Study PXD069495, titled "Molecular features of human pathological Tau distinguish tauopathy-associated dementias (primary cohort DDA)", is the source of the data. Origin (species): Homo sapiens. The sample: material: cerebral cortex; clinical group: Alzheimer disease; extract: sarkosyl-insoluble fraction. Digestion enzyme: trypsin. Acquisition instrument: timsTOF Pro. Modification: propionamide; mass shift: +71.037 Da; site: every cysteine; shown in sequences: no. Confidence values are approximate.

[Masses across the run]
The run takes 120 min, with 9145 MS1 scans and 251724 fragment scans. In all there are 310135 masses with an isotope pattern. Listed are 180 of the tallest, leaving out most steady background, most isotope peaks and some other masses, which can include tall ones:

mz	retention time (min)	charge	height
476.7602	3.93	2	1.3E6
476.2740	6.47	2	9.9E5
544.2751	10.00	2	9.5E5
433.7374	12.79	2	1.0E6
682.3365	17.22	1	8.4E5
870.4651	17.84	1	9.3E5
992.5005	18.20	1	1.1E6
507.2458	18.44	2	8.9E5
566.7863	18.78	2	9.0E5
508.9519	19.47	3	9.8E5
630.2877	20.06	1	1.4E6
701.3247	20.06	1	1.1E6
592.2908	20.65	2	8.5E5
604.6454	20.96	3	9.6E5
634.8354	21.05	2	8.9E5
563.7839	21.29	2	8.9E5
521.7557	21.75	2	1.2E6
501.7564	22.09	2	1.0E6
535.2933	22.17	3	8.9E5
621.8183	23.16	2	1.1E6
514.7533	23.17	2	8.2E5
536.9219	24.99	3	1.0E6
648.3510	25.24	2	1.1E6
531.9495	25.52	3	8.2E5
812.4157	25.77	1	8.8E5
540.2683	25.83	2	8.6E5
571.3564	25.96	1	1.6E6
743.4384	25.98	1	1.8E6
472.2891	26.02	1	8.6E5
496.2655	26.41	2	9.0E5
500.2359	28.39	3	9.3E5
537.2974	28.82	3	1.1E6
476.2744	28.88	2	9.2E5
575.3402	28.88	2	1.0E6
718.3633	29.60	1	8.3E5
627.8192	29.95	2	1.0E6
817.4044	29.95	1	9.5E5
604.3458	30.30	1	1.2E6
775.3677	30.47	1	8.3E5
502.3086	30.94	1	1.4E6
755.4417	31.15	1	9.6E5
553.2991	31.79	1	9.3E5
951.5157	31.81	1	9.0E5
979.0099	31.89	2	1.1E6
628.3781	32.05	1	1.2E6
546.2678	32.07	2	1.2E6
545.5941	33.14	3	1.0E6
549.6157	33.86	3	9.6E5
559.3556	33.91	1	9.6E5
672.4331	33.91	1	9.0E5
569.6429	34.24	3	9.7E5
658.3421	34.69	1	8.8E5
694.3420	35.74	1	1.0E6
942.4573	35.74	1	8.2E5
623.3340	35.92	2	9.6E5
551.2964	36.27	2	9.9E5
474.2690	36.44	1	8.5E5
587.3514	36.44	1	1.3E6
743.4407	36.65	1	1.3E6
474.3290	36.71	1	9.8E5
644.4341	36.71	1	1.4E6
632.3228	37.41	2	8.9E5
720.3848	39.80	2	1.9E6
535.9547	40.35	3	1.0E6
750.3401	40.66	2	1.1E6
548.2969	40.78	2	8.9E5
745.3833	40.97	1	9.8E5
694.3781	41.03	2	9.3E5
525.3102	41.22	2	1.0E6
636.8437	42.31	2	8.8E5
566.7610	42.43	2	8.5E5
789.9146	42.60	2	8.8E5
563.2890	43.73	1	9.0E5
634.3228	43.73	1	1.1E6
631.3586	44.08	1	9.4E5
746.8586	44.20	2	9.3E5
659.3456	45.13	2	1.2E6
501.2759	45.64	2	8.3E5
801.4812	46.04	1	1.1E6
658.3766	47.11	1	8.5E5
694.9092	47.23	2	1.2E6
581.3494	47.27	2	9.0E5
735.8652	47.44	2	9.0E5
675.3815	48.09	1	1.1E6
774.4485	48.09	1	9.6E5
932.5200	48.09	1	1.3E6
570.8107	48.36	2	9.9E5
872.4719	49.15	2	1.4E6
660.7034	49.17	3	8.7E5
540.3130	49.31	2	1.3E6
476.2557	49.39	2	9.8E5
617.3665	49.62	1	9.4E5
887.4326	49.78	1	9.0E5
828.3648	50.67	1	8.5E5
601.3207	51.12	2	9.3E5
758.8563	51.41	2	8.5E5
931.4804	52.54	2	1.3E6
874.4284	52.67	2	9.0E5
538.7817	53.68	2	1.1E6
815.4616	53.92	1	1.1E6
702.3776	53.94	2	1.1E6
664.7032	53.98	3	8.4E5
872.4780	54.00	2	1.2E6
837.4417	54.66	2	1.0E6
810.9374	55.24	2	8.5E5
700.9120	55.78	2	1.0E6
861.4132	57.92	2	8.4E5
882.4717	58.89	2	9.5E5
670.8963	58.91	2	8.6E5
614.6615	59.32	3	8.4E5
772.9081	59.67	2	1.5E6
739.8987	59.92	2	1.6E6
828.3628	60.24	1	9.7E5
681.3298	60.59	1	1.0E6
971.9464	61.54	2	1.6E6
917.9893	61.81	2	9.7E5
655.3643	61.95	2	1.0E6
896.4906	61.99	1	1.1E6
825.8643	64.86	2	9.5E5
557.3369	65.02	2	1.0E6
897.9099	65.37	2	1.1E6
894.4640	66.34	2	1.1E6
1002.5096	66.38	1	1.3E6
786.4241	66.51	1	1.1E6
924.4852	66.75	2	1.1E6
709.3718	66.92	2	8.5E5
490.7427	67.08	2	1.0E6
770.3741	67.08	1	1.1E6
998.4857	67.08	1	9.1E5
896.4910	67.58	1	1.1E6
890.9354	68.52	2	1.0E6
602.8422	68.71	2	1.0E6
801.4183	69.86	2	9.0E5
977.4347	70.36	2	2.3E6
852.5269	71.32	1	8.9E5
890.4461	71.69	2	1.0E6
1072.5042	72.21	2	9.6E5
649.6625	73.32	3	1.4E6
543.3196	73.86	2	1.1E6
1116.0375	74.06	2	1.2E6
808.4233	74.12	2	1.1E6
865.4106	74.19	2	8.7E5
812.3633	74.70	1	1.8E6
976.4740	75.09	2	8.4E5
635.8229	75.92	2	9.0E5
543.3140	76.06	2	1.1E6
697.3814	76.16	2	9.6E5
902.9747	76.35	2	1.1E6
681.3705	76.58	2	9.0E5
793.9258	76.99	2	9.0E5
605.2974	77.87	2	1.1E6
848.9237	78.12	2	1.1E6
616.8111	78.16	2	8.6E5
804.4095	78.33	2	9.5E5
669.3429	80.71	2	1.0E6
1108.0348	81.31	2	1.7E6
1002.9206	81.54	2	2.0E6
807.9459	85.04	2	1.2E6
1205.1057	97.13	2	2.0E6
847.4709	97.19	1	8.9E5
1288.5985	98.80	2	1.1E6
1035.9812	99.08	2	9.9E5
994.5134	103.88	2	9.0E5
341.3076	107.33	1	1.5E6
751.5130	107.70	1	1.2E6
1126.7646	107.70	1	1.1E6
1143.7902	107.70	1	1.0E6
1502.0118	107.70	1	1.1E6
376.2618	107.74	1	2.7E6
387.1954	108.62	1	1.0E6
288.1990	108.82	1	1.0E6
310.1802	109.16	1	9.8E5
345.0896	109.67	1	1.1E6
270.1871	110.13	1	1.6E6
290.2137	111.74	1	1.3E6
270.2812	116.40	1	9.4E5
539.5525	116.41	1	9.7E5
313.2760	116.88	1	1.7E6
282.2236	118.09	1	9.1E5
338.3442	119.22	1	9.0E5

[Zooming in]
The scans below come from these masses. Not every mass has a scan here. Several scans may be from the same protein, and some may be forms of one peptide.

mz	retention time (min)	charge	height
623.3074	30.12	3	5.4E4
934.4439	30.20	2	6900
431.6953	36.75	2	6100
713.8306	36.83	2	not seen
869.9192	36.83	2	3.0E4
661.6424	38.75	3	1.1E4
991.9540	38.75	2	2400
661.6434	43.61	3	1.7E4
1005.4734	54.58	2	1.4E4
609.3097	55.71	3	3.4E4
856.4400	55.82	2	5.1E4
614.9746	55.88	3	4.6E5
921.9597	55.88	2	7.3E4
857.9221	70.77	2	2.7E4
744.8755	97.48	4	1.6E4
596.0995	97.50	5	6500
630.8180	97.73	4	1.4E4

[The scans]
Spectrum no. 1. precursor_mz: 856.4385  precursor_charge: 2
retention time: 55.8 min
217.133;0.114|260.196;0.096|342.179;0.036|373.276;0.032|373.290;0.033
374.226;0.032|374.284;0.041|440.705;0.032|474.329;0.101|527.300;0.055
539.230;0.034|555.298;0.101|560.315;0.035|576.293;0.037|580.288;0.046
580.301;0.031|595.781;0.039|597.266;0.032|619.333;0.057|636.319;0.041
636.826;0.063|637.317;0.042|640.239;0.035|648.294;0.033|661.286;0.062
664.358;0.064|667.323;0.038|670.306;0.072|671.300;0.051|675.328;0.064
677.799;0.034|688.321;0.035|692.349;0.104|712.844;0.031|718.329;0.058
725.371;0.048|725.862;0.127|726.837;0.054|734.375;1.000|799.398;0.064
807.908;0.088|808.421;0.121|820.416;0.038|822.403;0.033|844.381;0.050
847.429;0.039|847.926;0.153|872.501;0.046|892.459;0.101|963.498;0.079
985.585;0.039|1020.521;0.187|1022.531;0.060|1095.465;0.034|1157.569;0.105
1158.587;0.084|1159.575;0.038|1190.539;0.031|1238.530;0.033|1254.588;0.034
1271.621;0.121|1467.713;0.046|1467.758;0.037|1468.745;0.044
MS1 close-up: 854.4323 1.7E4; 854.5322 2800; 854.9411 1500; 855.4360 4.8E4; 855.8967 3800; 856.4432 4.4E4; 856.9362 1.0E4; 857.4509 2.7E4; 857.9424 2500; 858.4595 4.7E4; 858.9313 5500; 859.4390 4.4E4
Likeliest peptide: PFPVNHGASSEDTLLK - high, 99%
From: Ubiquitin carboxyl-terminal hydrolase isozyme L1 (UCHL1, P09936)
Peaks accounted for:
217.133;0.114 a2|260.196;0.096 y2|342.179;0.036 b3|373.276;0.032 y3|373.290;0.033 unassigned
374.226;0.032 unassigned|374.284;0.041 unassigned|440.705;0.032 unassigned|474.329;0.101 y4|527.300;0.055 a5
539.230;0.034 unassigned|555.298;0.101 b5|560.315;0.035 unassigned|576.293;0.037 unassigned|580.288;0.046 unassigned
580.301;0.031 unassigned|595.781;0.039 unassigned|597.266;0.032 unassigned|619.333;0.057 unassigned|636.319;0.041 y12²⁺
636.826;0.063 y12²⁺ iso1|637.317;0.042 unassigned|640.239;0.035 unassigned|648.294;0.033 unassigned|661.286;0.062 b13-H2O²⁺
664.358;0.064 a6|667.323;0.038 unassigned|670.306;0.072 b13²⁺|671.300;0.051 unassigned|675.328;0.064 b6-NH3
677.799;0.034 unassigned|688.321;0.035 unassigned|692.349;0.104 b6|712.844;0.031 unassigned|718.329;0.058 b14-NH3²⁺
725.371;0.048 y14-H2O²⁺|725.862;0.127 y14-NH3²⁺|726.837;0.054 b14²⁺|734.375;1.000 y14²⁺|799.398;0.064 y15-NH3²⁺
807.908;0.088 y15²⁺|808.421;0.121 unassigned|820.416;0.038 b8|822.403;0.033 unassigned|844.381;0.050 unassigned
847.429;0.039 parent-H2O²⁺|847.926;0.153 parent-NH3²⁺|872.501;0.046 unassigned|892.459;0.101 y8|963.498;0.079 y9
985.585;0.039 unassigned|1020.521;0.187 y10|1022.531;0.060 unassigned|1095.465;0.034 unassigned|1157.569;0.105 y11
1158.587;0.084 unassigned|1159.575;0.038 unassigned|1190.539;0.031 unassigned|1238.530;0.033 b12|1254.588;0.034 y12-NH3
1271.621;0.121 y12|1467.713;0.046 unassigned|1467.758;0.037 y14|1468.745;0.044 unassigned

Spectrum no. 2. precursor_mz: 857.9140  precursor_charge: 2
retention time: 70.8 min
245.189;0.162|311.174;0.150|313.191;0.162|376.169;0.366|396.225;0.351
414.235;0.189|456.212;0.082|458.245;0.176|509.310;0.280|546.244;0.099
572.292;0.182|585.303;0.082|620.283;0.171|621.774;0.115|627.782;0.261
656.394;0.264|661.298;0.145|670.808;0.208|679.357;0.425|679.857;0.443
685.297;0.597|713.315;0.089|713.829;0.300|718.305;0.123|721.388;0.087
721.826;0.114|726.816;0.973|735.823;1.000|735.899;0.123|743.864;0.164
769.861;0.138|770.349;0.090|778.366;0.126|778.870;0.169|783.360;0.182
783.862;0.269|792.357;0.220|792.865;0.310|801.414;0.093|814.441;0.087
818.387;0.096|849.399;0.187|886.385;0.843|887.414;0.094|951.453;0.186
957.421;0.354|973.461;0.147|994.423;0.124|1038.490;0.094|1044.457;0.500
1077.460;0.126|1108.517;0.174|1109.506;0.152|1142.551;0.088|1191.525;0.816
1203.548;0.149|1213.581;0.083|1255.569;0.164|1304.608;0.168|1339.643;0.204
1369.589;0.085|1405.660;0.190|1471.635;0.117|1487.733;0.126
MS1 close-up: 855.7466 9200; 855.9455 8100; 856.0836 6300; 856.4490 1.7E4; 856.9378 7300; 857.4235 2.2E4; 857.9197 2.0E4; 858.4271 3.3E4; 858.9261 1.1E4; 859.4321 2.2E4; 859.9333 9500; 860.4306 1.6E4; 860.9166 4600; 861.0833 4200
Likeliest peptide: MPFPVNHGASSEDTLL - high, 99%
From: Ubiquitin carboxyl-terminal hydrolase isozyme L1 (UCHL1, P09936)
Peaks accounted for:
245.189;0.162 y2|311.174;0.150 int(PVN)|313.191;0.162 unassigned|376.169;0.366 b3|396.225;0.351 unassigned
414.235;0.189 unassigned|456.212;0.082 unassigned|458.245;0.176 int(FPVN)|509.310;0.280 unassigned|546.244;0.099 unassigned
572.292;0.182 b5|585.303;0.082 unassigned|620.283;0.171 unassigned|621.774;0.115 unassigned|627.782;0.261 b12²⁺
656.394;0.264 unassigned|661.298;0.145 unassigned|670.808;0.208 unassigned|679.357;0.425 unassigned|679.857;0.443 unassigned
685.297;0.597 b13²⁺|713.315;0.089 unassigned|713.829;0.300 unassigned|718.305;0.123 unassigned|721.388;0.087 unassigned
721.826;0.114 unassigned|726.816;0.973 b14-H2O²⁺|735.823;1.000 b14²⁺|735.899;0.123 unassigned|743.864;0.164 y14²⁺
769.861;0.138 unassigned|770.349;0.090 unassigned|778.366;0.126 unassigned|778.870;0.169 unassigned|783.360;0.182 b15-H2O²⁺
783.862;0.269 b15-H2O²⁺ iso1|792.357;0.220 b15²⁺|792.865;0.310 b15²⁺ iso1|801.414;0.093 unassigned|814.441;0.087 unassigned
818.387;0.096 unassigned|849.399;0.187 parent-NH3²⁺|886.385;0.843 unassigned|887.414;0.094 unassigned|951.453;0.186 b9
957.421;0.354 unassigned|973.461;0.147 unassigned|994.423;0.124 unassigned|1038.490;0.094 b10|1044.457;0.500 unassigned
1077.460;0.126 unassigned|1108.517;0.174 unassigned|1109.506;0.152 unassigned|1142.551;0.088 unassigned|1191.525;0.816 unassigned
1203.548;0.149 unassigned|1213.581;0.083 unassigned|1255.569;0.164 unassigned|1304.608;0.168 unassigned|1339.643;0.204 y13
1369.589;0.085 b13|1405.660;0.190 unassigned|1471.635;0.117 unassigned|1487.733;0.126 unassigned

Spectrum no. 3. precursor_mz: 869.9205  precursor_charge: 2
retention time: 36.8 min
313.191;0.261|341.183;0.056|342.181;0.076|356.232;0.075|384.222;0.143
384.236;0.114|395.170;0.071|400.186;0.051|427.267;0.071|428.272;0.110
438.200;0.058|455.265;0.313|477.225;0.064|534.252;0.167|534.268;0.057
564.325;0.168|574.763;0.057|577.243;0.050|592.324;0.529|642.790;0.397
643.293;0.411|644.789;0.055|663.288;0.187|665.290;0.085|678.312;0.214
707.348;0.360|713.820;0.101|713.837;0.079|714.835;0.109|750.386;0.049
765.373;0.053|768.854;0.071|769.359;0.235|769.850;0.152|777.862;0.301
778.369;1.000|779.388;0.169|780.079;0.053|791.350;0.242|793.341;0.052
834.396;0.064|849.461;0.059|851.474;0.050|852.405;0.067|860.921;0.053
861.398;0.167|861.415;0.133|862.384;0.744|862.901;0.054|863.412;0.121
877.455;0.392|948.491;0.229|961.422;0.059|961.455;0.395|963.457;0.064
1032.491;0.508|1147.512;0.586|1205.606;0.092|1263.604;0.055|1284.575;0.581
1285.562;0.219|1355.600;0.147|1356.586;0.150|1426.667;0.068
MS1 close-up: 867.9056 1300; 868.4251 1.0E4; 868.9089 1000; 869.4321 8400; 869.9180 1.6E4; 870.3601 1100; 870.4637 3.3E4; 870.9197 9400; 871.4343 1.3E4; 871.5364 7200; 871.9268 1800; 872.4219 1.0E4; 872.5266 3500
Likeliest peptide: AIQAAHDAVAQEGQCR - high, 99%
From: Ubiquitin carboxyl-terminal hydrolase isozyme L1 (UCHL1, P09936)
Peaks accounted for:
313.191;0.261 b3|341.183;0.056 unassigned|342.181;0.076 unassigned|356.232;0.075 a4|384.222;0.143 b4
384.236;0.114 unassigned|395.170;0.071 int(AAHD)|400.186;0.051 unassigned|427.267;0.071 a5|428.272;0.110 unassigned
438.200;0.058 unassigned|455.265;0.313 b5|477.225;0.064 y3|534.252;0.167 y4|534.268;0.057 unassigned
564.325;0.168 a6|574.763;0.057 unassigned|577.243;0.050 unassigned|592.324;0.529 b6|642.790;0.397 y11²⁺
643.293;0.411 y11²⁺ iso1|644.789;0.055 unassigned|663.288;0.187 y5|665.290;0.085 unassigned|678.312;0.214 y12²⁺
707.348;0.360 b7|713.820;0.101 y13²⁺|713.837;0.079 unassigned|714.835;0.109 unassigned|750.386;0.049 a8
765.373;0.053 unassigned|768.854;0.071 y14-H2O²⁺|769.359;0.235 y14-NH3²⁺|769.850;0.152 unassigned|777.862;0.301 y14²⁺
778.369;1.000 b8|779.388;0.169 unassigned|780.079;0.053 unassigned|791.350;0.242 y6|793.341;0.052 unassigned
834.396;0.064 y15²⁺|849.461;0.059 a9|851.474;0.050 unassigned|852.405;0.067 unassigned|860.921;0.053 parent-H2O²⁺
861.398;0.167 parent-NH3²⁺|861.415;0.133 unassigned|862.384;0.744 y7|862.901;0.054 unassigned|863.412;0.121 unassigned
877.455;0.392 b9|948.491;0.229 b10|961.422;0.059 unassigned|961.455;0.395 y8|963.457;0.064 unassigned
1032.491;0.508 y9|1147.512;0.586 y10|1205.606;0.092 b12|1263.604;0.055 unassigned|1284.575;0.581 y11
1285.562;0.219 unassigned|1355.600;0.147 y12|1356.586;0.150 unassigned|1426.667;0.068 y13

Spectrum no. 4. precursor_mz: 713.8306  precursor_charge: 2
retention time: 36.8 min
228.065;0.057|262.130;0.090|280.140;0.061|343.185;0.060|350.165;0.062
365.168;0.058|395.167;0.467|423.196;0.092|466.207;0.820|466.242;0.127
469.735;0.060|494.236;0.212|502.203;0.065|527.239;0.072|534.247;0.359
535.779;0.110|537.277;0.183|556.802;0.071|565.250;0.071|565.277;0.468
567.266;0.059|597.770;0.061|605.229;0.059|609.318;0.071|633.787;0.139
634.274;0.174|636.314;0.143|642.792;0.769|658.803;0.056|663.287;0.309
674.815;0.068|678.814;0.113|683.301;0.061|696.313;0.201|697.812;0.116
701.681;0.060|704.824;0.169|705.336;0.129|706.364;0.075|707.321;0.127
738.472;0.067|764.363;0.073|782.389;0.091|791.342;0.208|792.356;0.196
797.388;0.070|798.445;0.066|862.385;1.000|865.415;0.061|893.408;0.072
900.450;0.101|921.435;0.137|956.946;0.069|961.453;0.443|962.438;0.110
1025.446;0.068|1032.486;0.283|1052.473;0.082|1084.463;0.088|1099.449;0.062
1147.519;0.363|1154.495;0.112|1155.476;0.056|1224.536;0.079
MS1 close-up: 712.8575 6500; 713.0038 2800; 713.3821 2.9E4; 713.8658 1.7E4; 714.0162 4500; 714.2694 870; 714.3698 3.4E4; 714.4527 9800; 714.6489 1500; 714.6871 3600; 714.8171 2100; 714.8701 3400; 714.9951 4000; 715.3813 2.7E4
Compared with scan 3, the neutral mass is about 312.18 Da lighter. Shared peaks include scan 3's y4, y5, y6, y7, y8, y9, y10 and y11²⁺. Shifted by that mass: that scan's b6 to 280.140 (b3 here), b7 to 395.167 (b4 here), b9 to 565.277 (b6 here), b10 to 636.314 (b7 here), b12 to 893.408 (b9 here).
Likeliest peptide: AAHDAVAQEGQCR - high, 99%
From: Ubiquitin carboxyl-terminal hydrolase isozyme L1 (UCHL1, P09936)
Peaks accounted for:
228.065;0.057 unassigned|262.130;0.090 b3-H2O|280.140;0.061 b3|343.185;0.060 unassigned|350.165;0.062 unassigned
365.168;0.058 unassigned|395.167;0.467 b4|423.196;0.092 int(HDAV)|466.207;0.820 b5|466.242;0.127 unassigned
469.735;0.060 unassigned|494.236;0.212 unassigned|502.203;0.065 unassigned|527.239;0.072 unassigned|534.247;0.359 y4
535.779;0.110 unassigned|537.277;0.183 a6|556.802;0.071 unassigned|565.250;0.071 y10-H2O²⁺|565.277;0.468 b6
567.266;0.059 unassigned|597.770;0.061 unassigned|605.229;0.059 unassigned|609.318;0.071 unassigned|633.787;0.139 y11-H2O²⁺
634.274;0.174 y11-NH3²⁺|636.314;0.143 b7|642.792;0.769 y11²⁺|658.803;0.056 unassigned|663.287;0.309 y5
674.815;0.068 unassigned|678.814;0.113 unassigned|683.301;0.061 unassigned|696.313;0.201 unassigned|697.812;0.116 unassigned
701.681;0.060 unassigned|704.824;0.169 parent-H2O²⁺|705.336;0.129 unassigned|706.364;0.075 unassigned|707.321;0.127 unassigned
738.472;0.067 unassigned|764.363;0.073 b8|782.389;0.091 unassigned|791.342;0.208 y6|792.356;0.196 unassigned
797.388;0.070 unassigned|798.445;0.066 unassigned|862.385;1.000 y7|865.415;0.061 a9|893.408;0.072 b9
900.450;0.101 unassigned|921.435;0.137 unassigned|956.946;0.069 unassigned|961.453;0.443 y8|962.438;0.110 unassigned
1025.446;0.068 unassigned|1032.486;0.283 y9|1052.473;0.082 unassigned|1084.463;0.088 unassigned|1099.449;0.062 unassigned
1147.519;0.363 y10|1154.495;0.112 unassigned|1155.476;0.056 unassigned|1224.536;0.079 unassigned

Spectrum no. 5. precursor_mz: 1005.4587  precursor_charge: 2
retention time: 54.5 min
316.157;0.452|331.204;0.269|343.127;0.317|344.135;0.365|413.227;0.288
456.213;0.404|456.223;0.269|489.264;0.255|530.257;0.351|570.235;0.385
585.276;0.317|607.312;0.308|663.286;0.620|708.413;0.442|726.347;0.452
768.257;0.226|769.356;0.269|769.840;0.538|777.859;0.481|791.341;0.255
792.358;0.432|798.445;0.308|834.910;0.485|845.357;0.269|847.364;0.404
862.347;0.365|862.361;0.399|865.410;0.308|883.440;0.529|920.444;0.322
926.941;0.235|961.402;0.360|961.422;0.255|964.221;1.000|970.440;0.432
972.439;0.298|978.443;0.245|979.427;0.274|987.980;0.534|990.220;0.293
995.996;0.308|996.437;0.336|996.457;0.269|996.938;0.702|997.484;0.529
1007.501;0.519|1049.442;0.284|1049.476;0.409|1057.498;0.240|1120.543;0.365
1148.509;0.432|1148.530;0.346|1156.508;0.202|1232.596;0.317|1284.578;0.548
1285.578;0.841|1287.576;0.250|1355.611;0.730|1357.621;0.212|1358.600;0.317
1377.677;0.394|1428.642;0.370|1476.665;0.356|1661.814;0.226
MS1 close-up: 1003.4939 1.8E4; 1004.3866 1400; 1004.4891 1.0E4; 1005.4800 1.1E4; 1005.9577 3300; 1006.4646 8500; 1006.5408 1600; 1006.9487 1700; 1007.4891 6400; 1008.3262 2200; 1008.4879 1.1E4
Compared with scan 3, the neutral mass is about 271.08 Da heavier. Recurring here: that scan's y5, y6, y11, y12 and y14²⁺. Moved by the same mass: scan 3's b5 to 726.347 (b7 here), b7 to 978.443 (b9 here), b9 to 1148.530 (b11 here), b12 to 1476.665 (b14 here).
Likeliest peptide: [Formyl]-NEAIQAAHDAVAQEGQCR - medium, 70%
From: Ubiquitin carboxyl-terminal hydrolase isozyme L1 (UCHL1, P09936), if the peptide is right
Peaks accounted for:
316.157;0.452 unassigned|331.204;0.269 unassigned|343.127;0.317 b3|344.135;0.365 unassigned|413.227;0.288 unassigned
456.213;0.404 b4|456.223;0.269 unassigned|489.264;0.255 unassigned|530.257;0.351 unassigned|570.235;0.385 unassigned
585.276;0.317 unassigned|607.312;0.308 unassigned|663.286;0.620 y5|708.413;0.442 unassigned|726.347;0.452 b7
768.257;0.226 unassigned|769.356;0.269 y14-NH3²⁺|769.840;0.538 unassigned|777.859;0.481 y14²⁺|791.341;0.255 y6
792.358;0.432 unassigned|798.445;0.308 unassigned|834.910;0.485 unassigned|845.357;0.269 y7-NH3|847.364;0.404 unassigned
862.347;0.365 unassigned|862.361;0.399 unassigned|865.410;0.308 unassigned|883.440;0.529 unassigned|920.444;0.322 unassigned
926.941;0.235 unassigned|961.402;0.360 b9-NH3|961.422;0.255 unassigned|964.221;1.000 unassigned|970.440;0.432 unassigned
972.439;0.298 unassigned|978.443;0.245 b9|979.427;0.274 unassigned|987.980;0.534 unassigned|990.220;0.293 unassigned
995.996;0.308 unassigned|996.437;0.336 unassigned|996.457;0.269 parent-H2O²⁺|996.938;0.702 parent-NH3²⁺|997.484;0.529 unassigned
1007.501;0.519 unassigned|1049.442;0.284 unassigned|1049.476;0.409 b10|1057.498;0.240 unassigned|1120.543;0.365 a11
1148.509;0.432 unassigned|1148.530;0.346 b11|1156.508;0.202 unassigned|1232.596;0.317 unassigned|1284.578;0.548 y11
1285.578;0.841 y11 iso1|1287.576;0.250 unassigned|1355.611;0.730 y12|1357.621;0.212 unassigned|1358.600;0.317 unassigned
1377.677;0.394 unassigned|1428.642;0.370 unassigned|1476.665;0.356 b14|1661.814;0.226 unassigned

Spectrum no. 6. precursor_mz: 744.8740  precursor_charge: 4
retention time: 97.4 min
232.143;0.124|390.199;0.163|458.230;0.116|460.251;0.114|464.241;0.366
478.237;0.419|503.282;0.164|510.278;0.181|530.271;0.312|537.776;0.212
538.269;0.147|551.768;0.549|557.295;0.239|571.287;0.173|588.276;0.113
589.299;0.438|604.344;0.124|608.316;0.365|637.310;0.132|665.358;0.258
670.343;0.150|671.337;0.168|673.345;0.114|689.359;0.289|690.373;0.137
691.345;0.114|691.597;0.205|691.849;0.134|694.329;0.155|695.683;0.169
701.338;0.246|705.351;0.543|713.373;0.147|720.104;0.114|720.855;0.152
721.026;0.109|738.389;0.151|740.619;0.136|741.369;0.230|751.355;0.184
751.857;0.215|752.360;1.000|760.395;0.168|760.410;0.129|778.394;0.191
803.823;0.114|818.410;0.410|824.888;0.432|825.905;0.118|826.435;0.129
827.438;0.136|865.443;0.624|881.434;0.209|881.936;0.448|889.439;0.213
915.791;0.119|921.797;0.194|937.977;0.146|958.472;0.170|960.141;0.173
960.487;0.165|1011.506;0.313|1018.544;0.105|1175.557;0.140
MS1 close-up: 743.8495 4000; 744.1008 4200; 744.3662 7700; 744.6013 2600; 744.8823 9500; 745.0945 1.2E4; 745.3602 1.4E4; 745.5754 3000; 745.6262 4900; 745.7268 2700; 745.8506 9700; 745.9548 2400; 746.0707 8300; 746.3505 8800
Likeliest peptide: VDDKVNFHFILFNNVDGHLYELDGR - high, 99%
From: Ubiquitin carboxyl-terminal hydrolase isozyme L1 (UCHL1, P09936)
Peaks accounted for:
232.143;0.124 y2|390.199;0.163 unassigned|458.230;0.116 b4|460.251;0.114 y4|464.241;0.366 unassigned
478.237;0.419 b8²⁺|503.282;0.164 unassigned|510.278;0.181 unassigned|530.271;0.312 y9²⁺|537.776;0.212 unassigned
538.269;0.147 unassigned|551.768;0.549 b9²⁺|557.295;0.239 b5|571.287;0.173 y5-H2O|588.276;0.113 unassigned
589.299;0.438 y5|604.344;0.124 unassigned|608.316;0.365 b10²⁺|637.310;0.132 y11²⁺|665.358;0.258 unassigned
670.343;0.150 unassigned|671.337;0.168 b6|673.345;0.114 unassigned|689.359;0.289 unassigned|690.373;0.137 unassigned
691.345;0.114 y23⁴⁺|691.597;0.205 y23⁴⁺ iso1|691.849;0.134 y23⁴⁺ iso2|694.329;0.155 y12²⁺|695.683;0.169 unassigned
701.338;0.246 unassigned|705.351;0.543 unassigned|713.373;0.147 unassigned|720.104;0.114 y24⁴⁺|720.855;0.152 unassigned
721.026;0.109 unassigned|738.389;0.151 b12²⁺|740.619;0.136 parent-NH3⁴⁺|741.369;0.230 unassigned|751.355;0.184 y13²⁺
751.857;0.215 y13²⁺ iso1|752.360;1.000 y6|760.395;0.168 unassigned|760.410;0.129 unassigned|778.394;0.191 unassigned
803.823;0.114 unassigned|818.410;0.410 b7|824.888;0.432 y14²⁺|825.905;0.118 unassigned|826.435;0.129 unassigned
827.438;0.136 unassigned|865.443;0.624 y7|881.434;0.209 y15²⁺|881.936;0.448 unassigned|889.439;0.213 unassigned
915.791;0.119 b23³⁺|921.797;0.194 unassigned|937.977;0.146 y16²⁺|958.472;0.170 unassigned|960.141;0.173 unassigned
960.487;0.165 unassigned|1011.506;0.313 y17²⁺|1018.544;0.105 unassigned|1175.557;0.140 unassigned

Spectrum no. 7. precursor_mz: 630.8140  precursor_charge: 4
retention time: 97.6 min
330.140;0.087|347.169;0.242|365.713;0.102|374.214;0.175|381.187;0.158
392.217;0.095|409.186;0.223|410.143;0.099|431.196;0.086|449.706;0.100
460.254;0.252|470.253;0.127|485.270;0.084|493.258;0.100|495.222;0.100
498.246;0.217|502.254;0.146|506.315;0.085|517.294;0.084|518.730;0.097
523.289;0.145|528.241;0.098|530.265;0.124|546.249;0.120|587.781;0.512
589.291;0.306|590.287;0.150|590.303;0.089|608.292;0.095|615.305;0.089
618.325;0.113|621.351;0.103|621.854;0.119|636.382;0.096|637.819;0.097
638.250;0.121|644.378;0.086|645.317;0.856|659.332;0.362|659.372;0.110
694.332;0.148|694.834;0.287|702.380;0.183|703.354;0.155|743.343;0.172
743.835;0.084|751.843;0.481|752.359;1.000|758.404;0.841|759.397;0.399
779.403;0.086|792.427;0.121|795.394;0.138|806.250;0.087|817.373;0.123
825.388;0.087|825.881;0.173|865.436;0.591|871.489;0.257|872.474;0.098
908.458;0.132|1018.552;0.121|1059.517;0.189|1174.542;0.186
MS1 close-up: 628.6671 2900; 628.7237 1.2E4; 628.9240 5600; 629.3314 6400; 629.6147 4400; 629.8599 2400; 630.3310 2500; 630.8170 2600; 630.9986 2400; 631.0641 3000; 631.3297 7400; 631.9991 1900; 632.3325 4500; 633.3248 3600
Compared with scan 6, the neutral mass is about 456.24 Da lighter. The peaks in common include scan 6's y4, y5, y6, y7, y9²⁺ and y12²⁺.
Likeliest peptide: VNFHFILFN[Deamidated]NVDGHLYELDGR - low, 55%; VNFHFILFNN[Deamidated]VDGHLYELDGR - low, 45%
From: Ubiquitin carboxyl-terminal hydrolase isozyme L1 (UCHL1, P09936)
Peaks accounted for, taking the likeliest candidate:
330.140;0.087 y3-NH3|347.169;0.242 y3|365.713;0.102 unassigned|374.214;0.175 unassigned|381.187;0.158 unassigned
392.217;0.095 unassigned|409.186;0.223 int(VDGH)|410.143;0.099 unassigned|431.196;0.086 unassigned|449.706;0.100 unassigned
460.254;0.252 y4|470.253;0.127 a4|485.270;0.084 unassigned|493.258;0.100 unassigned|495.222;0.100 unassigned
498.246;0.217 b4|502.254;0.146 unassigned|506.315;0.085 unassigned|517.294;0.084 unassigned|518.730;0.097 unassigned
523.289;0.145 unassigned|528.241;0.098 unassigned|530.265;0.124 y9²⁺|546.249;0.120 int(NFHF)|587.781;0.512 y10²⁺
589.291;0.306 y5|590.287;0.150 unassigned|590.303;0.089 b15³⁺|608.292;0.095 unassigned|615.305;0.089 b10-H2O²⁺
618.325;0.113 unassigned|621.351;0.103 unassigned|621.854;0.119 unassigned|636.382;0.096 unassigned|637.819;0.097 unassigned
638.250;0.121 unassigned|644.378;0.086 unassigned|645.317;0.856 b5|659.332;0.362 unassigned|659.372;0.110 unassigned
694.332;0.148 y12²⁺|694.834;0.287 unassigned|702.380;0.183 unassigned|703.354;0.155 unassigned|743.343;0.172 y13-NH3²⁺
743.835;0.084 unassigned|751.843;0.481 y13²⁺|752.359;1.000 y6|758.404;0.841 b6|759.397;0.399 unassigned
779.403;0.086 unassigned|792.427;0.121 unassigned|795.394;0.138 unassigned|806.250;0.087 unassigned|817.373;0.123 unassigned
825.388;0.087 y14²⁺|825.881;0.173 unassigned|865.436;0.591 y7|871.489;0.257 b7|872.474;0.098 unassigned
908.458;0.132 unassigned|1018.552;0.121 b8|1059.517;0.189 y9|1174.542;0.186 y10

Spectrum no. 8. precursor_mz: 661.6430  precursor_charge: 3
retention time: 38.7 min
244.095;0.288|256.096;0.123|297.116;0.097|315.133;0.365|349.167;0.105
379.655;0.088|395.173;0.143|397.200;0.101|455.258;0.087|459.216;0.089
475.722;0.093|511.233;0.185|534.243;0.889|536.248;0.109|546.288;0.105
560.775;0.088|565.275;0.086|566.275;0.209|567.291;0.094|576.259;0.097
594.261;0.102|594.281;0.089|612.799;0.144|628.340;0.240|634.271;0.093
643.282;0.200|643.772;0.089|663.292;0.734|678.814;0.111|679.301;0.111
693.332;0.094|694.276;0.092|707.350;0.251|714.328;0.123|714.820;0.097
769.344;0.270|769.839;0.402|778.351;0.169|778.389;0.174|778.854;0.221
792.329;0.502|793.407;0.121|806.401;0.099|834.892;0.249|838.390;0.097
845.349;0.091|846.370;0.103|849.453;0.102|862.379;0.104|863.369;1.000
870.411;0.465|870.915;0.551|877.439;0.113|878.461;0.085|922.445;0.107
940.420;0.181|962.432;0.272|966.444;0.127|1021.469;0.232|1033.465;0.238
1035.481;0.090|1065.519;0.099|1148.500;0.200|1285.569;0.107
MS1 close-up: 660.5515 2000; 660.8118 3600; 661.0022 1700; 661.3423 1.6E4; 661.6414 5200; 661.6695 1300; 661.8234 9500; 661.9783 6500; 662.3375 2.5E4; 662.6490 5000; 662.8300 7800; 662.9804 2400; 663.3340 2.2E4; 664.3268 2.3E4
Likeliest peptide: NEAIQAAHDAVAQ[Deamidated]EGQCR - high, 99%
From: Ubiquitin carboxyl-terminal hydrolase isozyme L1 (UCHL1, P09936)
Peaks accounted for:
244.095;0.288 b2|256.096;0.123 unassigned|297.116;0.097 b3-H2O|315.133;0.365 b3|349.167;0.105 y2
379.655;0.088 unassigned|395.173;0.143 unassigned|397.200;0.101 unassigned|455.258;0.087 unassigned|459.216;0.089 y3-H2O
475.722;0.093 b9²⁺|511.233;0.185 b10²⁺|534.243;0.889 y4|536.248;0.109 unassigned|546.288;0.105 unassigned
560.775;0.088 b11²⁺|565.275;0.086 unassigned|566.275;0.209 unassigned|567.291;0.094 unassigned|576.259;0.097 unassigned
594.261;0.102 unassigned|594.281;0.089 unassigned|612.799;0.144 unassigned|628.340;0.240 unassigned|634.271;0.093 y11-H2O²⁺
643.282;0.200 y11²⁺|643.772;0.089 unassigned|663.292;0.734 y5|678.814;0.111 y12²⁺|679.301;0.111 unassigned
693.332;0.094 unassigned|694.276;0.092 unassigned|707.350;0.251 unassigned|714.328;0.123 y13²⁺|714.820;0.097 unassigned
769.344;0.270 y14-H2O²⁺|769.839;0.402 y14-NH3²⁺|778.351;0.169 y14²⁺|778.389;0.174 unassigned|778.854;0.221 y14²⁺ iso1
792.329;0.502 y6|793.407;0.121 unassigned|806.401;0.099 unassigned|834.892;0.249 y15²⁺|838.390;0.097 unassigned
845.349;0.091 y7-H2O|846.370;0.103 unassigned|849.453;0.102 unassigned|862.379;0.104 unassigned|863.369;1.000 y7
870.411;0.465 y16²⁺|870.915;0.551 y16²⁺ iso1|877.439;0.113 unassigned|878.461;0.085 unassigned|922.445;0.107 unassigned
940.420;0.181 unassigned|962.432;0.272 y8|966.444;0.127 unassigned|1021.469;0.232 b10|1033.465;0.238 y9
1035.481;0.090 unassigned|1065.519;0.099 unassigned|1148.500;0.200 y10|1285.569;0.107 y11

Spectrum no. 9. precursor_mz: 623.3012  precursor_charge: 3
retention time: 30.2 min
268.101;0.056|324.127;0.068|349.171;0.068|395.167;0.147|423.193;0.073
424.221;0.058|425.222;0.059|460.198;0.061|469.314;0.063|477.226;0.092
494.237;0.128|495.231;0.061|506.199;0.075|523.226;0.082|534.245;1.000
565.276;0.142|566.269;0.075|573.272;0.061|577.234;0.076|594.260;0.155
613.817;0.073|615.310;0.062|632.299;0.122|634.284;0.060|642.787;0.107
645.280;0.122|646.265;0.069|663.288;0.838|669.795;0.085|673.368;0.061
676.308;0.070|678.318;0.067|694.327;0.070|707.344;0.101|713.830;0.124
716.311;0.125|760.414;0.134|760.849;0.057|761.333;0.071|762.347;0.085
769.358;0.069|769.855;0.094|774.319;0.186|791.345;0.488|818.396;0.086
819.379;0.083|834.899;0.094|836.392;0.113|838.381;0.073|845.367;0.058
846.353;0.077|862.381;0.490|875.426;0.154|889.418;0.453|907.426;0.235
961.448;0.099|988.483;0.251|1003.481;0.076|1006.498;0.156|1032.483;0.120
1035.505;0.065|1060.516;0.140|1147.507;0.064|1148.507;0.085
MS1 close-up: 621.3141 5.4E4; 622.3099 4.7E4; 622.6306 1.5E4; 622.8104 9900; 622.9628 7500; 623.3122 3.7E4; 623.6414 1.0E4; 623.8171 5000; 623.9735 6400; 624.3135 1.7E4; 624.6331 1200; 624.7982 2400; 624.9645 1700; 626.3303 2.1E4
Relative to scan 3, this peptide measures about 129.06 Da heavier. The peaks in common include that scan's y6, y7, y8, y9, y10, y11²⁺, y12²⁺ and y13²⁺. Shifted by that mass: scan 3's b7 to 836.392 (b8 here), b8 to 907.426 (b9 here), b9 to 1006.498 (b10 here).
Likeliest peptide: EAIQAAHDAVAQEGQCR - high, 99%
From: Ubiquitin carboxyl-terminal hydrolase isozyme L1 (UCHL1, P09936)
Peaks accounted for:
268.101;0.056 unassigned|324.127;0.068 unassigned|349.171;0.068 y2|395.167;0.147 int(AAHD)|423.193;0.073 unassigned
424.221;0.058 b4-H2O|425.222;0.059 unassigned|460.198;0.061 y3-NH3|469.314;0.063 unassigned|477.226;0.092 y3
494.237;0.128 unassigned|495.231;0.061 b10-NH3²⁺|506.199;0.075 unassigned|523.226;0.082 unassigned|534.245;1.000 y4
565.276;0.142 unassigned|566.269;0.075 unassigned|573.272;0.061 unassigned|577.234;0.076 unassigned|594.260;0.155 unassigned
613.817;0.073 unassigned|615.310;0.062 unassigned|632.299;0.122 unassigned|634.284;0.060 y11-NH3²⁺|642.787;0.107 y11²⁺
645.280;0.122 y5-H2O|646.265;0.069 y5-NH3|663.288;0.838 y5|669.795;0.085 y12-NH3²⁺|673.368;0.061 unassigned
676.308;0.070 unassigned|678.318;0.067 y12²⁺|694.327;0.070 unassigned|707.344;0.101 unassigned|713.830;0.124 y13²⁺
716.311;0.125 unassigned|760.414;0.134 unassigned|760.849;0.057 unassigned|761.333;0.071 unassigned|762.347;0.085 unassigned
769.358;0.069 y14-NH3²⁺|769.855;0.094 y14-NH3²⁺ iso1|774.319;0.186 y6-NH3|791.345;0.488 y6|818.396;0.086 unassigned
819.379;0.083 b8-NH3|834.899;0.094 unassigned|836.392;0.113 b8|838.381;0.073 b16-H2O²⁺|845.367;0.058 y7-NH3
846.353;0.077 unassigned|862.381;0.490 y7|875.426;0.154 unassigned|889.418;0.453 b9-H2O|907.426;0.235 b9
961.448;0.099 y8|988.483;0.251 b10-H2O|1003.481;0.076 unassigned|1006.498;0.156 b10|1032.483;0.120 y9
1035.505;0.065 unassigned|1060.516;0.140 b11-NH3|1147.507;0.064 y10|1148.507;0.085 y10 iso1

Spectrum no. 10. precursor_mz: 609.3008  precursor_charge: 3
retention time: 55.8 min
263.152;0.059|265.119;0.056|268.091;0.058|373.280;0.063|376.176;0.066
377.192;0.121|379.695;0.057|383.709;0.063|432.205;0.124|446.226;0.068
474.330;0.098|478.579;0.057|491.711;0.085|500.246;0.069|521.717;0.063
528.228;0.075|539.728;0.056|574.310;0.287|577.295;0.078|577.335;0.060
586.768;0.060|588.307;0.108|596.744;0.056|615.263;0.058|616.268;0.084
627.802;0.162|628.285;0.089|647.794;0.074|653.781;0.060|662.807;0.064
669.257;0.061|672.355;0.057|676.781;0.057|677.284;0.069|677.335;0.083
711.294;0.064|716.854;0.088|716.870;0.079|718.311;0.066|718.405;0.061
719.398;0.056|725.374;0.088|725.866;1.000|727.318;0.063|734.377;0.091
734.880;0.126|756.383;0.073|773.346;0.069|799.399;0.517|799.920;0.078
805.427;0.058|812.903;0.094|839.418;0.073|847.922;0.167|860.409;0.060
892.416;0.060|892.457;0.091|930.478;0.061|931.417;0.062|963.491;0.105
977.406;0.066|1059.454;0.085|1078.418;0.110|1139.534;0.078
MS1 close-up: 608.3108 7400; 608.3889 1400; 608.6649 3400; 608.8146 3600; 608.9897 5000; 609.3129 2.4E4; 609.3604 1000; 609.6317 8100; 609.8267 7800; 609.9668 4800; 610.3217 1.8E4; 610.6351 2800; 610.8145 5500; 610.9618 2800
Compared with scan 1, the neutral mass is about 114.02 Da heavier. Shared peaks include that scan's y3, y4, y8 and y9. Shifted by that mass, divided by the ion's charge: that scan's b13²⁺ to 727.318 (b14²⁺ here).
Likeliest peptide: MPFPVN[Ammonia-loss]HGASSEDTLLK - medium, 70%
From: Ubiquitin carboxyl-terminal hydrolase isozyme L1 (UCHL1, P09936), if the peptide is right
Peaks accounted for:
263.152;0.059 unassigned|265.119;0.056 unassigned|268.091;0.058 unassigned|373.280;0.063 y3|376.176;0.066 b3
377.192;0.121 unassigned|379.695;0.057 unassigned|383.709;0.063 unassigned|432.205;0.124 b8²⁺|446.226;0.068 unassigned
474.330;0.098 y4|478.579;0.057 unassigned|491.711;0.085 unassigned|500.246;0.069 unassigned|521.717;0.063 unassigned
528.228;0.075 unassigned|539.728;0.056 unassigned|574.310;0.287 unassigned|577.295;0.078 unassigned|577.335;0.060 unassigned
586.768;0.060 unassigned|588.307;0.108 unassigned|596.744;0.056 unassigned|615.263;0.058 unassigned|616.268;0.084 unassigned
627.802;0.162 y12²⁺|628.285;0.089 unassigned|647.794;0.074 unassigned|653.781;0.060 unassigned|662.807;0.064 unassigned
669.257;0.061 unassigned|672.355;0.057 unassigned|676.781;0.057 b13²⁺|677.284;0.069 b13²⁺ iso1|677.335;0.083 y13²⁺
711.294;0.064 unassigned|716.854;0.088 y14-H2O²⁺|716.870;0.079 unassigned|718.311;0.066 b14-H2O²⁺|718.405;0.061 y6
719.398;0.056 unassigned|725.374;0.088 unassigned|725.866;1.000 y14²⁺|727.318;0.063 b14²⁺|734.377;0.091 unassigned
734.880;0.126 unassigned|756.383;0.073 unassigned|773.346;0.069 unassigned|799.399;0.517 y15²⁺|799.920;0.078 unassigned
805.427;0.058 y7|812.903;0.094 unassigned|839.418;0.073 y16-NH3²⁺|847.922;0.167 y16²⁺|860.409;0.060 unassigned
892.416;0.060 unassigned|892.457;0.091 y8|930.478;0.061 unassigned|931.417;0.062 unassigned|963.491;0.105 y9
977.406;0.066 unassigned|1059.454;0.085 unassigned|1078.418;0.110 unassigned|1139.534;0.078 unassigned

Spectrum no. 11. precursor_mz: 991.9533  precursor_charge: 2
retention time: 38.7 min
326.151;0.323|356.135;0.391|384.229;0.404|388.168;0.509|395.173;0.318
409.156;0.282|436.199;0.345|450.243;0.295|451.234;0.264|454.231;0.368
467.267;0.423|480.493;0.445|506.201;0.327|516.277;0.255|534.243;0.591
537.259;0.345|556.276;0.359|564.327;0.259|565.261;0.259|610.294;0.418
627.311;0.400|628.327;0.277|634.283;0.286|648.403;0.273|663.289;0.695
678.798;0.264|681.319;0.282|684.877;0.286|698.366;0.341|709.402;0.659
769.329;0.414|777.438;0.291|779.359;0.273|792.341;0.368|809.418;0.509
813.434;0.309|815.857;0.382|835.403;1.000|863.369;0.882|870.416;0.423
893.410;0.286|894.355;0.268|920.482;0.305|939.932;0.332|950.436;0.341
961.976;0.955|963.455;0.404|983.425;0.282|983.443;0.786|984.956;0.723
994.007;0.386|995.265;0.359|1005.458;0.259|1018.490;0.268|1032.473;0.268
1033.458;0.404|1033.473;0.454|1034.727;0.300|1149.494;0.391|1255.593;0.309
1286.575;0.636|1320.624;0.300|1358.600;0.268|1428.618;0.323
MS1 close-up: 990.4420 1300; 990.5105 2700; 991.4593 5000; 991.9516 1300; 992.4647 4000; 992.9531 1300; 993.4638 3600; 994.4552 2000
The same neutral mass as scan 8, at another charge and at about the same time. Recurring here: that scan's y4, y5, y6, y7, y9, y12²⁺ and y16²⁺.
Likeliest peptide: NEAIQAAHDAVAQ[Deamidated]EGQCR - high, 99%
From: Ubiquitin carboxyl-terminal hydrolase isozyme L1 (UCHL1, P09936)
Peaks accounted for:
326.151;0.323 unassigned|356.135;0.391 unassigned|384.229;0.404 unassigned|388.168;0.509 unassigned|395.173;0.318 unassigned
409.156;0.282 unassigned|436.199;0.345 unassigned|450.243;0.295 unassigned|451.234;0.264 unassigned|454.231;0.368 unassigned
467.267;0.423 unassigned|480.493;0.445 unassigned|506.201;0.327 unassigned|516.277;0.255 unassigned|534.243;0.591 y4
537.259;0.345 unassigned|556.276;0.359 b5|564.327;0.259 unassigned|565.261;0.259 unassigned|610.294;0.418 b6-NH3
627.311;0.400 b6|628.327;0.277 unassigned|634.283;0.286 y11-H2O²⁺|648.403;0.273 unassigned|663.289;0.695 y5
678.798;0.264 y12²⁺|681.319;0.282 b7-NH3|684.877;0.286 unassigned|698.366;0.341 unassigned|709.402;0.659 unassigned
769.329;0.414 y14-H2O²⁺|777.438;0.291 unassigned|779.359;0.273 unassigned|792.341;0.368 y6|809.418;0.509 unassigned
813.434;0.309 unassigned|815.857;0.382 unassigned|835.403;1.000 b8|863.369;0.882 y7|870.416;0.423 y16²⁺
893.410;0.286 unassigned|894.355;0.268 unassigned|920.482;0.305 unassigned|939.932;0.332 unassigned|950.436;0.341 b9
961.976;0.955 unassigned|963.455;0.404 unassigned|983.425;0.282 unassigned|983.443;0.786 parent-NH3²⁺|984.956;0.723 unassigned
994.007;0.386 unassigned|995.265;0.359 unassigned|1005.458;0.259 unassigned|1018.490;0.268 unassigned|1032.473;0.268 unassigned
1033.458;0.404 unassigned|1033.473;0.454 y9|1034.727;0.300 unassigned|1149.494;0.391 unassigned|1255.593;0.309 unassigned
1286.575;0.636 unassigned|1320.624;0.300 b13|1358.600;0.268 unassigned|1428.618;0.323 unassigned

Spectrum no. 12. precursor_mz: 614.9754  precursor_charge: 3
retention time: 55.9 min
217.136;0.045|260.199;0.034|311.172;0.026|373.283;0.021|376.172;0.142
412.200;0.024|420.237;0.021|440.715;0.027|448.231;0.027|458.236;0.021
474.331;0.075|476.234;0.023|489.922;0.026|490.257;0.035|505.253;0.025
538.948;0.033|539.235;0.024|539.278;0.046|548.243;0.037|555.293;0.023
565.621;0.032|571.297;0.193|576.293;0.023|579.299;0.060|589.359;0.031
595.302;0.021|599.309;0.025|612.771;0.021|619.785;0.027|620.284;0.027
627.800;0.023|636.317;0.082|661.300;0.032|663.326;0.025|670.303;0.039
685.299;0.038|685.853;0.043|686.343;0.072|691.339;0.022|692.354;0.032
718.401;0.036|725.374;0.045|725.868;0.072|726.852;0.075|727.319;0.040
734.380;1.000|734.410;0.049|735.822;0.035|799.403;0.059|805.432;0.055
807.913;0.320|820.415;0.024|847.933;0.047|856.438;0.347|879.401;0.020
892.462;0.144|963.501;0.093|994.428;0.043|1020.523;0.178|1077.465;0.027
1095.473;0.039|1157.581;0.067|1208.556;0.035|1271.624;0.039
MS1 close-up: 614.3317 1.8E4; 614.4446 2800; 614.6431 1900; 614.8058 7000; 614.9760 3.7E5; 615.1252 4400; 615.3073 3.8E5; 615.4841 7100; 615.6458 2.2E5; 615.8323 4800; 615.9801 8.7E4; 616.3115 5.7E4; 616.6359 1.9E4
Relative to scan 2, this peptide measures about 128.09 Da heavier. The peaks in common include that scan's b3, b13²⁺ and b14²⁺. Moved by the same mass, divided by the ion's charge: that scan's y2 to 373.283 (y3 here), y14²⁺ to 807.913 (y15²⁺ here).
Likeliest peptide: MPFPVNHGASSEDTLLK - high, 99%
From: Ubiquitin carboxyl-terminal hydrolase isozyme L1 (UCHL1, P09936)
Peaks accounted for:
217.136;0.045 unassigned|260.199;0.034 y2|311.172;0.026 int(PVN)|373.283;0.021 y3|376.172;0.142 b3
412.200;0.024 b7²⁺|420.237;0.021 unassigned|440.715;0.027 b8²⁺|448.231;0.027 int(PVNH)|458.236;0.021 unassigned
474.331;0.075 y4|476.234;0.023 b9²⁺|489.922;0.026 y14³⁺|490.257;0.035 y14³⁺ iso1|505.253;0.025 int(PVNHG)
538.948;0.033 y15³⁺|539.235;0.024 unassigned|539.278;0.046 y15³⁺ iso1|548.243;0.037 unassigned|555.293;0.023 int(PFPVN)
565.621;0.032 unassigned|571.297;0.193 y16³⁺|576.293;0.023 int(PVNHGA)|579.299;0.060 y11²⁺|589.359;0.031 y5
595.302;0.021 unassigned|599.309;0.025 unassigned|612.771;0.021 unassigned|619.785;0.027 unassigned|620.284;0.027 unassigned
627.800;0.023 y12-NH3²⁺|636.317;0.082 y12²⁺|661.300;0.032 unassigned|663.326;0.025 unassigned|670.303;0.039 unassigned
685.299;0.038 b13²⁺|685.853;0.043 y13²⁺|686.343;0.072 b6|691.339;0.022 unassigned|692.354;0.032 int(PFPVNH)
718.401;0.036 y6|725.374;0.045 y14-H2O²⁺|725.868;0.072 y14-NH3²⁺|726.852;0.075 unassigned|727.319;0.040 b14-NH3²⁺
734.380;1.000 y14²⁺|734.410;0.049 unassigned|735.822;0.035 b14²⁺|799.403;0.059 y15-NH3²⁺|805.432;0.055 y7
807.913;0.320 y15²⁺|820.415;0.024 unassigned|847.933;0.047 y16-NH3²⁺|856.438;0.347 y16²⁺|879.401;0.020 unassigned
892.462;0.144 y8|963.501;0.093 y9|994.428;0.043 unassigned|1020.523;0.178 y10|1077.465;0.027 unassigned
1095.473;0.039 unassigned|1157.581;0.067 y11|1208.556;0.035 unassigned|1271.624;0.039 y12

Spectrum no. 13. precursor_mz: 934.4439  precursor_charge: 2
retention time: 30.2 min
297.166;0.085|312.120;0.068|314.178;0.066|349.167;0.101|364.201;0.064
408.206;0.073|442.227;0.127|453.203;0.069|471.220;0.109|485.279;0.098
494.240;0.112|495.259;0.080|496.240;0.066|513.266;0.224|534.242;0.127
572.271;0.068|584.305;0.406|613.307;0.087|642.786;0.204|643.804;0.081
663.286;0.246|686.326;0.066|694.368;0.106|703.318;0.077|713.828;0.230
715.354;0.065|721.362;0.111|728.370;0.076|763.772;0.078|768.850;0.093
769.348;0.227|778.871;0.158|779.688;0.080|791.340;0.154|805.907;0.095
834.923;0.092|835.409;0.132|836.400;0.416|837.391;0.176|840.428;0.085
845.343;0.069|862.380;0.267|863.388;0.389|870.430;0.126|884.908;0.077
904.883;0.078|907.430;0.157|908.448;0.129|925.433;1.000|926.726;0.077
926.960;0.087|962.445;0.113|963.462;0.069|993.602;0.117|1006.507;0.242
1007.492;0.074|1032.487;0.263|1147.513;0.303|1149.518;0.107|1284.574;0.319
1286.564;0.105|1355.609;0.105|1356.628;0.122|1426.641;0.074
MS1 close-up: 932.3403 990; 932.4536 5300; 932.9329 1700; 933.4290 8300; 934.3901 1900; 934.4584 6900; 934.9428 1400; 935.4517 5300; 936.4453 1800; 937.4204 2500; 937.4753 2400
The same neutral mass as scan 9, at another charge and at about the same time. Recurring here: that scan's y4, y5, y6, y7, y9, y10, y11²⁺ and y13²⁺.
Likeliest peptide: EAIQAAHDAVAQEGQCR - high, 99%
From: Ubiquitin carboxyl-terminal hydrolase isozyme L1 (UCHL1, P09936)
Peaks accounted for:
297.166;0.085 unassigned|312.120;0.068 unassigned|314.178;0.066 unassigned|349.167;0.101 y2|364.201;0.064 unassigned
408.206;0.073 unassigned|442.227;0.127 b4|453.203;0.069 unassigned|471.220;0.109 unassigned|485.279;0.098 unassigned
494.240;0.112 unassigned|495.259;0.080 b5-H2O|496.240;0.066 b5-NH3|513.266;0.224 b5|534.242;0.127 y4
572.271;0.068 unassigned|584.305;0.406 b6|613.307;0.087 unassigned|642.786;0.204 y11²⁺|643.804;0.081 unassigned
663.286;0.246 y5|686.326;0.066 unassigned|694.368;0.106 unassigned|703.318;0.077 unassigned|713.828;0.230 y13²⁺
715.354;0.065 unassigned|721.362;0.111 b7|728.370;0.076 unassigned|763.772;0.078 unassigned|768.850;0.093 y14-H2O²⁺
769.348;0.227 y14-NH3²⁺|778.871;0.158 unassigned|779.688;0.080 unassigned|791.340;0.154 y6|805.907;0.095 unassigned
834.923;0.092 unassigned|835.409;0.132 unassigned|836.400;0.416 b8|837.391;0.176 unassigned|840.428;0.085 unassigned
845.343;0.069 y7-NH3|862.380;0.267 y7|863.388;0.389 unassigned|870.430;0.126 unassigned|884.908;0.077 unassigned
904.883;0.078 unassigned|907.430;0.157 b9|908.448;0.129 unassigned|925.433;1.000 parent-H2O²⁺|926.726;0.077 unassigned
926.960;0.087 unassigned|962.445;0.113 unassigned|963.462;0.069 unassigned|993.602;0.117 unassigned|1006.507;0.242 b10
1007.492;0.074 unassigned|1032.487;0.263 y9|1147.513;0.303 y10|1149.518;0.107 unassigned|1284.574;0.319 y11
1286.564;0.105 unassigned|1355.609;0.105 y12|1356.628;0.122 unassigned|1426.641;0.074 y13

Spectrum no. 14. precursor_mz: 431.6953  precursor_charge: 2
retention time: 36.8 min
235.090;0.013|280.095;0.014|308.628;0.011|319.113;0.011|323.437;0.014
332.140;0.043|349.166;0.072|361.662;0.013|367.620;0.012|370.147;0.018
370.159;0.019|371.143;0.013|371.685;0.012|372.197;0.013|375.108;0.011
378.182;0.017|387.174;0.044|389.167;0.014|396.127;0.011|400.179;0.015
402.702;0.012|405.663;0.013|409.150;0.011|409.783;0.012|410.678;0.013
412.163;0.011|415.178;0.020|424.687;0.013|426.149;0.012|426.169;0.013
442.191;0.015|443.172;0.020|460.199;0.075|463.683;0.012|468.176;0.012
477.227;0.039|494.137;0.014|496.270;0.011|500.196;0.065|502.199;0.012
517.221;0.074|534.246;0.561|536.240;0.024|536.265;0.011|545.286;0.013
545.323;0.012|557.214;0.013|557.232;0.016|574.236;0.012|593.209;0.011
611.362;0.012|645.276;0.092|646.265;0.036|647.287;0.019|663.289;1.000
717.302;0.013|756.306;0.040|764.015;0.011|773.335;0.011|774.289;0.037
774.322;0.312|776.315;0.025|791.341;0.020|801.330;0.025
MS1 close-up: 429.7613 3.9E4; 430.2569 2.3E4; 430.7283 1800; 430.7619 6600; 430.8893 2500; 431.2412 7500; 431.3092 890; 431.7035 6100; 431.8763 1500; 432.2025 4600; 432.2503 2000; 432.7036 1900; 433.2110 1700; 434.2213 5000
Relative to scan 4, this peptide measures about 564.27 Da lighter. Recurring here: scan 4's y4, y5 and y6.
Likeliest peptide: AQEGQCR - high, 99%
From: Ubiquitin carboxyl-terminal hydrolase isozyme L1 (UCHL1, P09936)
Peaks accounted for:
235.090;0.013 unassigned|280.095;0.014 unassigned|308.628;0.011 unassigned|319.113;0.011 unassigned|323.437;0.014 unassigned
332.140;0.043 y2-NH3|349.166;0.072 y2|361.662;0.013 unassigned|367.620;0.012 unassigned|370.147;0.018 unassigned
370.159;0.019 unassigned|371.143;0.013 unassigned|371.685;0.012 unassigned|372.197;0.013 unassigned|375.108;0.011 unassigned
378.182;0.017 unassigned|387.174;0.044 y6-H2O²⁺|389.167;0.014 unassigned|396.127;0.011 unassigned|400.179;0.015 unassigned
402.702;0.012 unassigned|405.663;0.013 unassigned|409.150;0.011 unassigned|409.783;0.012 unassigned|410.678;0.013 unassigned
412.163;0.011 unassigned|415.178;0.020 unassigned|424.687;0.013 unassigned|426.149;0.012 unassigned|426.169;0.013 unassigned
442.191;0.015 unassigned|443.172;0.020 unassigned|460.199;0.075 y3-NH3|463.683;0.012 unassigned|468.176;0.012 unassigned
477.227;0.039 y3|494.137;0.014 unassigned|496.270;0.011 unassigned|500.196;0.065 unassigned|502.199;0.012 unassigned
517.221;0.074 y4-NH3|534.246;0.561 y4|536.240;0.024 unassigned|536.265;0.011 unassigned|545.286;0.013 unassigned
545.323;0.012 unassigned|557.214;0.013 unassigned|557.232;0.016 unassigned|574.236;0.012 unassigned|593.209;0.011 unassigned
611.362;0.012 unassigned|645.276;0.092 y5-H2O|646.265;0.036 y5-NH3|647.287;0.019 unassigned|663.289;1.000 y5
717.302;0.013 unassigned|756.306;0.040 unassigned|764.015;0.011 unassigned|773.335;0.011 y6-H2O|774.289;0.037 unassigned
774.322;0.312 y6-NH3|776.315;0.025 unassigned|791.341;0.020 y6|801.330;0.025 unassigned

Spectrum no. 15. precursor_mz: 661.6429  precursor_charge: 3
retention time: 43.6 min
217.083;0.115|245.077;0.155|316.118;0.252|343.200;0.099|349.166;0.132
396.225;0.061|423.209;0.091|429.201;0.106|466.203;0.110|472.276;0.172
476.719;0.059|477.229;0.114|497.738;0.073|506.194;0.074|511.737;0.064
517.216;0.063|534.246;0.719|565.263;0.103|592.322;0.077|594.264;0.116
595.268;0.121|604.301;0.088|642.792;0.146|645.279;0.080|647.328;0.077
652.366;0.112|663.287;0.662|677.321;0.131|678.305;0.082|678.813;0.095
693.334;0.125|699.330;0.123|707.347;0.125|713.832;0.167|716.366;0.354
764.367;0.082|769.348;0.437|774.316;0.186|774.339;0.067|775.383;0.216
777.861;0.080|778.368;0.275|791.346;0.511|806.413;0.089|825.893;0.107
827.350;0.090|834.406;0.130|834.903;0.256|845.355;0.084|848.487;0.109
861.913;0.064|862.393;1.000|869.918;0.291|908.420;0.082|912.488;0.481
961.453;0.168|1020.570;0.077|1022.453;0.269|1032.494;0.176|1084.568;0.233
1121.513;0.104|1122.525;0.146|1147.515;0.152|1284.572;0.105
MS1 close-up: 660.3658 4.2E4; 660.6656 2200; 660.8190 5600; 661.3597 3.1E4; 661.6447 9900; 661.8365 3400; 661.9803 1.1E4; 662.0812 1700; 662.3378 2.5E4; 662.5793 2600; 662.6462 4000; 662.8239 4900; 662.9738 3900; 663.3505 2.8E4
The same precursor as scan 8, but 5 min later. A modification may sit on another residue here, which would move the fragments between the two sites. Shared peaks include that scan's y2, y4 and y5.
Likeliest peptide: N[Deamidated]EAIQAAHDAVAQEGQCR - high, 98%
From: Ubiquitin carboxyl-terminal hydrolase isozyme L1 (UCHL1, P09936)
Peaks accounted for:
217.083;0.115 a2|245.077;0.155 b2|316.118;0.252 b3|343.200;0.099 unassigned|349.166;0.132 y2
396.225;0.061 unassigned|423.209;0.091 unassigned|429.201;0.106 b4|466.203;0.110 unassigned|472.276;0.172 unassigned
476.719;0.059 unassigned|477.229;0.114 y3|497.738;0.073 unassigned|506.194;0.074 unassigned|511.737;0.064 b10²⁺
517.216;0.063 y4-NH3|534.246;0.719 y4|565.263;0.103 y10-H2O²⁺|592.322;0.077 unassigned|594.264;0.116 unassigned
595.268;0.121 unassigned|604.301;0.088 unassigned|642.792;0.146 y11²⁺|645.279;0.080 y5-H2O|647.328;0.077 unassigned
652.366;0.112 unassigned|663.287;0.662 y5|677.321;0.131 unassigned|678.305;0.082 y12²⁺|678.813;0.095 unassigned
693.334;0.125 unassigned|699.330;0.123 b7|707.347;0.125 unassigned|713.832;0.167 y13²⁺|716.366;0.354 unassigned
764.367;0.082 unassigned|769.348;0.437 y14-NH3²⁺|774.316;0.186 y6-NH3|774.339;0.067 unassigned|775.383;0.216 unassigned
777.861;0.080 y14²⁺|778.368;0.275 unassigned|791.346;0.511 y6|806.413;0.089 unassigned|825.893;0.107 y15-NH3²⁺
827.350;0.090 unassigned|834.406;0.130 y15²⁺|834.903;0.256 y15²⁺ iso1|845.355;0.084 y7-NH3|848.487;0.109 unassigned
861.913;0.064 unassigned|862.393;1.000 y7|869.918;0.291 y16²⁺|908.420;0.082 unassigned|912.488;0.481 unassigned
961.453;0.168 y8|1020.570;0.077 unassigned|1022.453;0.269 b10|1032.494;0.176 y9|1084.568;0.233 unassigned
1121.513;0.104 b11|1122.525;0.146 unassigned|1147.515;0.152 y10|1284.572;0.105 y11

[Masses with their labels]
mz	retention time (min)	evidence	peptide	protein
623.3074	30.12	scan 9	EAIQAAHDAVAQEGQCR	UCHL1
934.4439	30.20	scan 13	EAIQAAHDAVAQEGQCR	UCHL1
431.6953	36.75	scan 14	AQEGQCR	UCHL1
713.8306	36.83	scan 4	AAHDAVAQEGQCR	UCHL1
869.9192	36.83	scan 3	AIQAAHDAVAQEGQCR	UCHL1
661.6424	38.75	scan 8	NEAIQAAHDAVAQ[Deamidated]EGQCR	UCHL1
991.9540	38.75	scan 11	NEAIQAAHDAVAQ[Deamidated]EGQCR	UCHL1
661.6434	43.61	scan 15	N[Deamidated]EAIQAAHDAVAQEGQCR	UCHL1
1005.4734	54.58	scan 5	[Formyl]-NEAIQAAHDAVAQEGQCR (uncertain)	UCHL1, if the peptide is right
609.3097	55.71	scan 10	MPFPVN[Ammonia-loss]HGASSEDTLLK (uncertain)	UCHL1, if the peptide is right
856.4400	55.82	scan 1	PFPVNHGASSEDTLLK	UCHL1
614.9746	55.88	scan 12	MPFPVNHGASSEDTLLK	UCHL1
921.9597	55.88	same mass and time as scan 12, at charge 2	MPFPVNHGASSEDTLLK	UCHL1
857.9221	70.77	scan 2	MPFPVNHGASSEDTLL	UCHL1
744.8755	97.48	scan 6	VDDKVNFHFILFNNVDGHLYELDGR	UCHL1
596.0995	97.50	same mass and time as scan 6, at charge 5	VDDKVNFHFILFNNVDGHLYELDGR	UCHL1
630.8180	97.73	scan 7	VNFHFILFN[Deamidated]NVDGHLYELDGR (site uncertain)	UCHL1

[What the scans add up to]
- Scans 1, 2, 3, 4, 6, 7, 8, 9, 11, 12, 13, 14 and 15: 10 peptides of Ubiquitin carboxyl-terminal hydrolase isozyme L1 (UCHL1, P09936). These scans cover residues 136-195 of its 223 residues. Scans 5 and 10 may belong here too.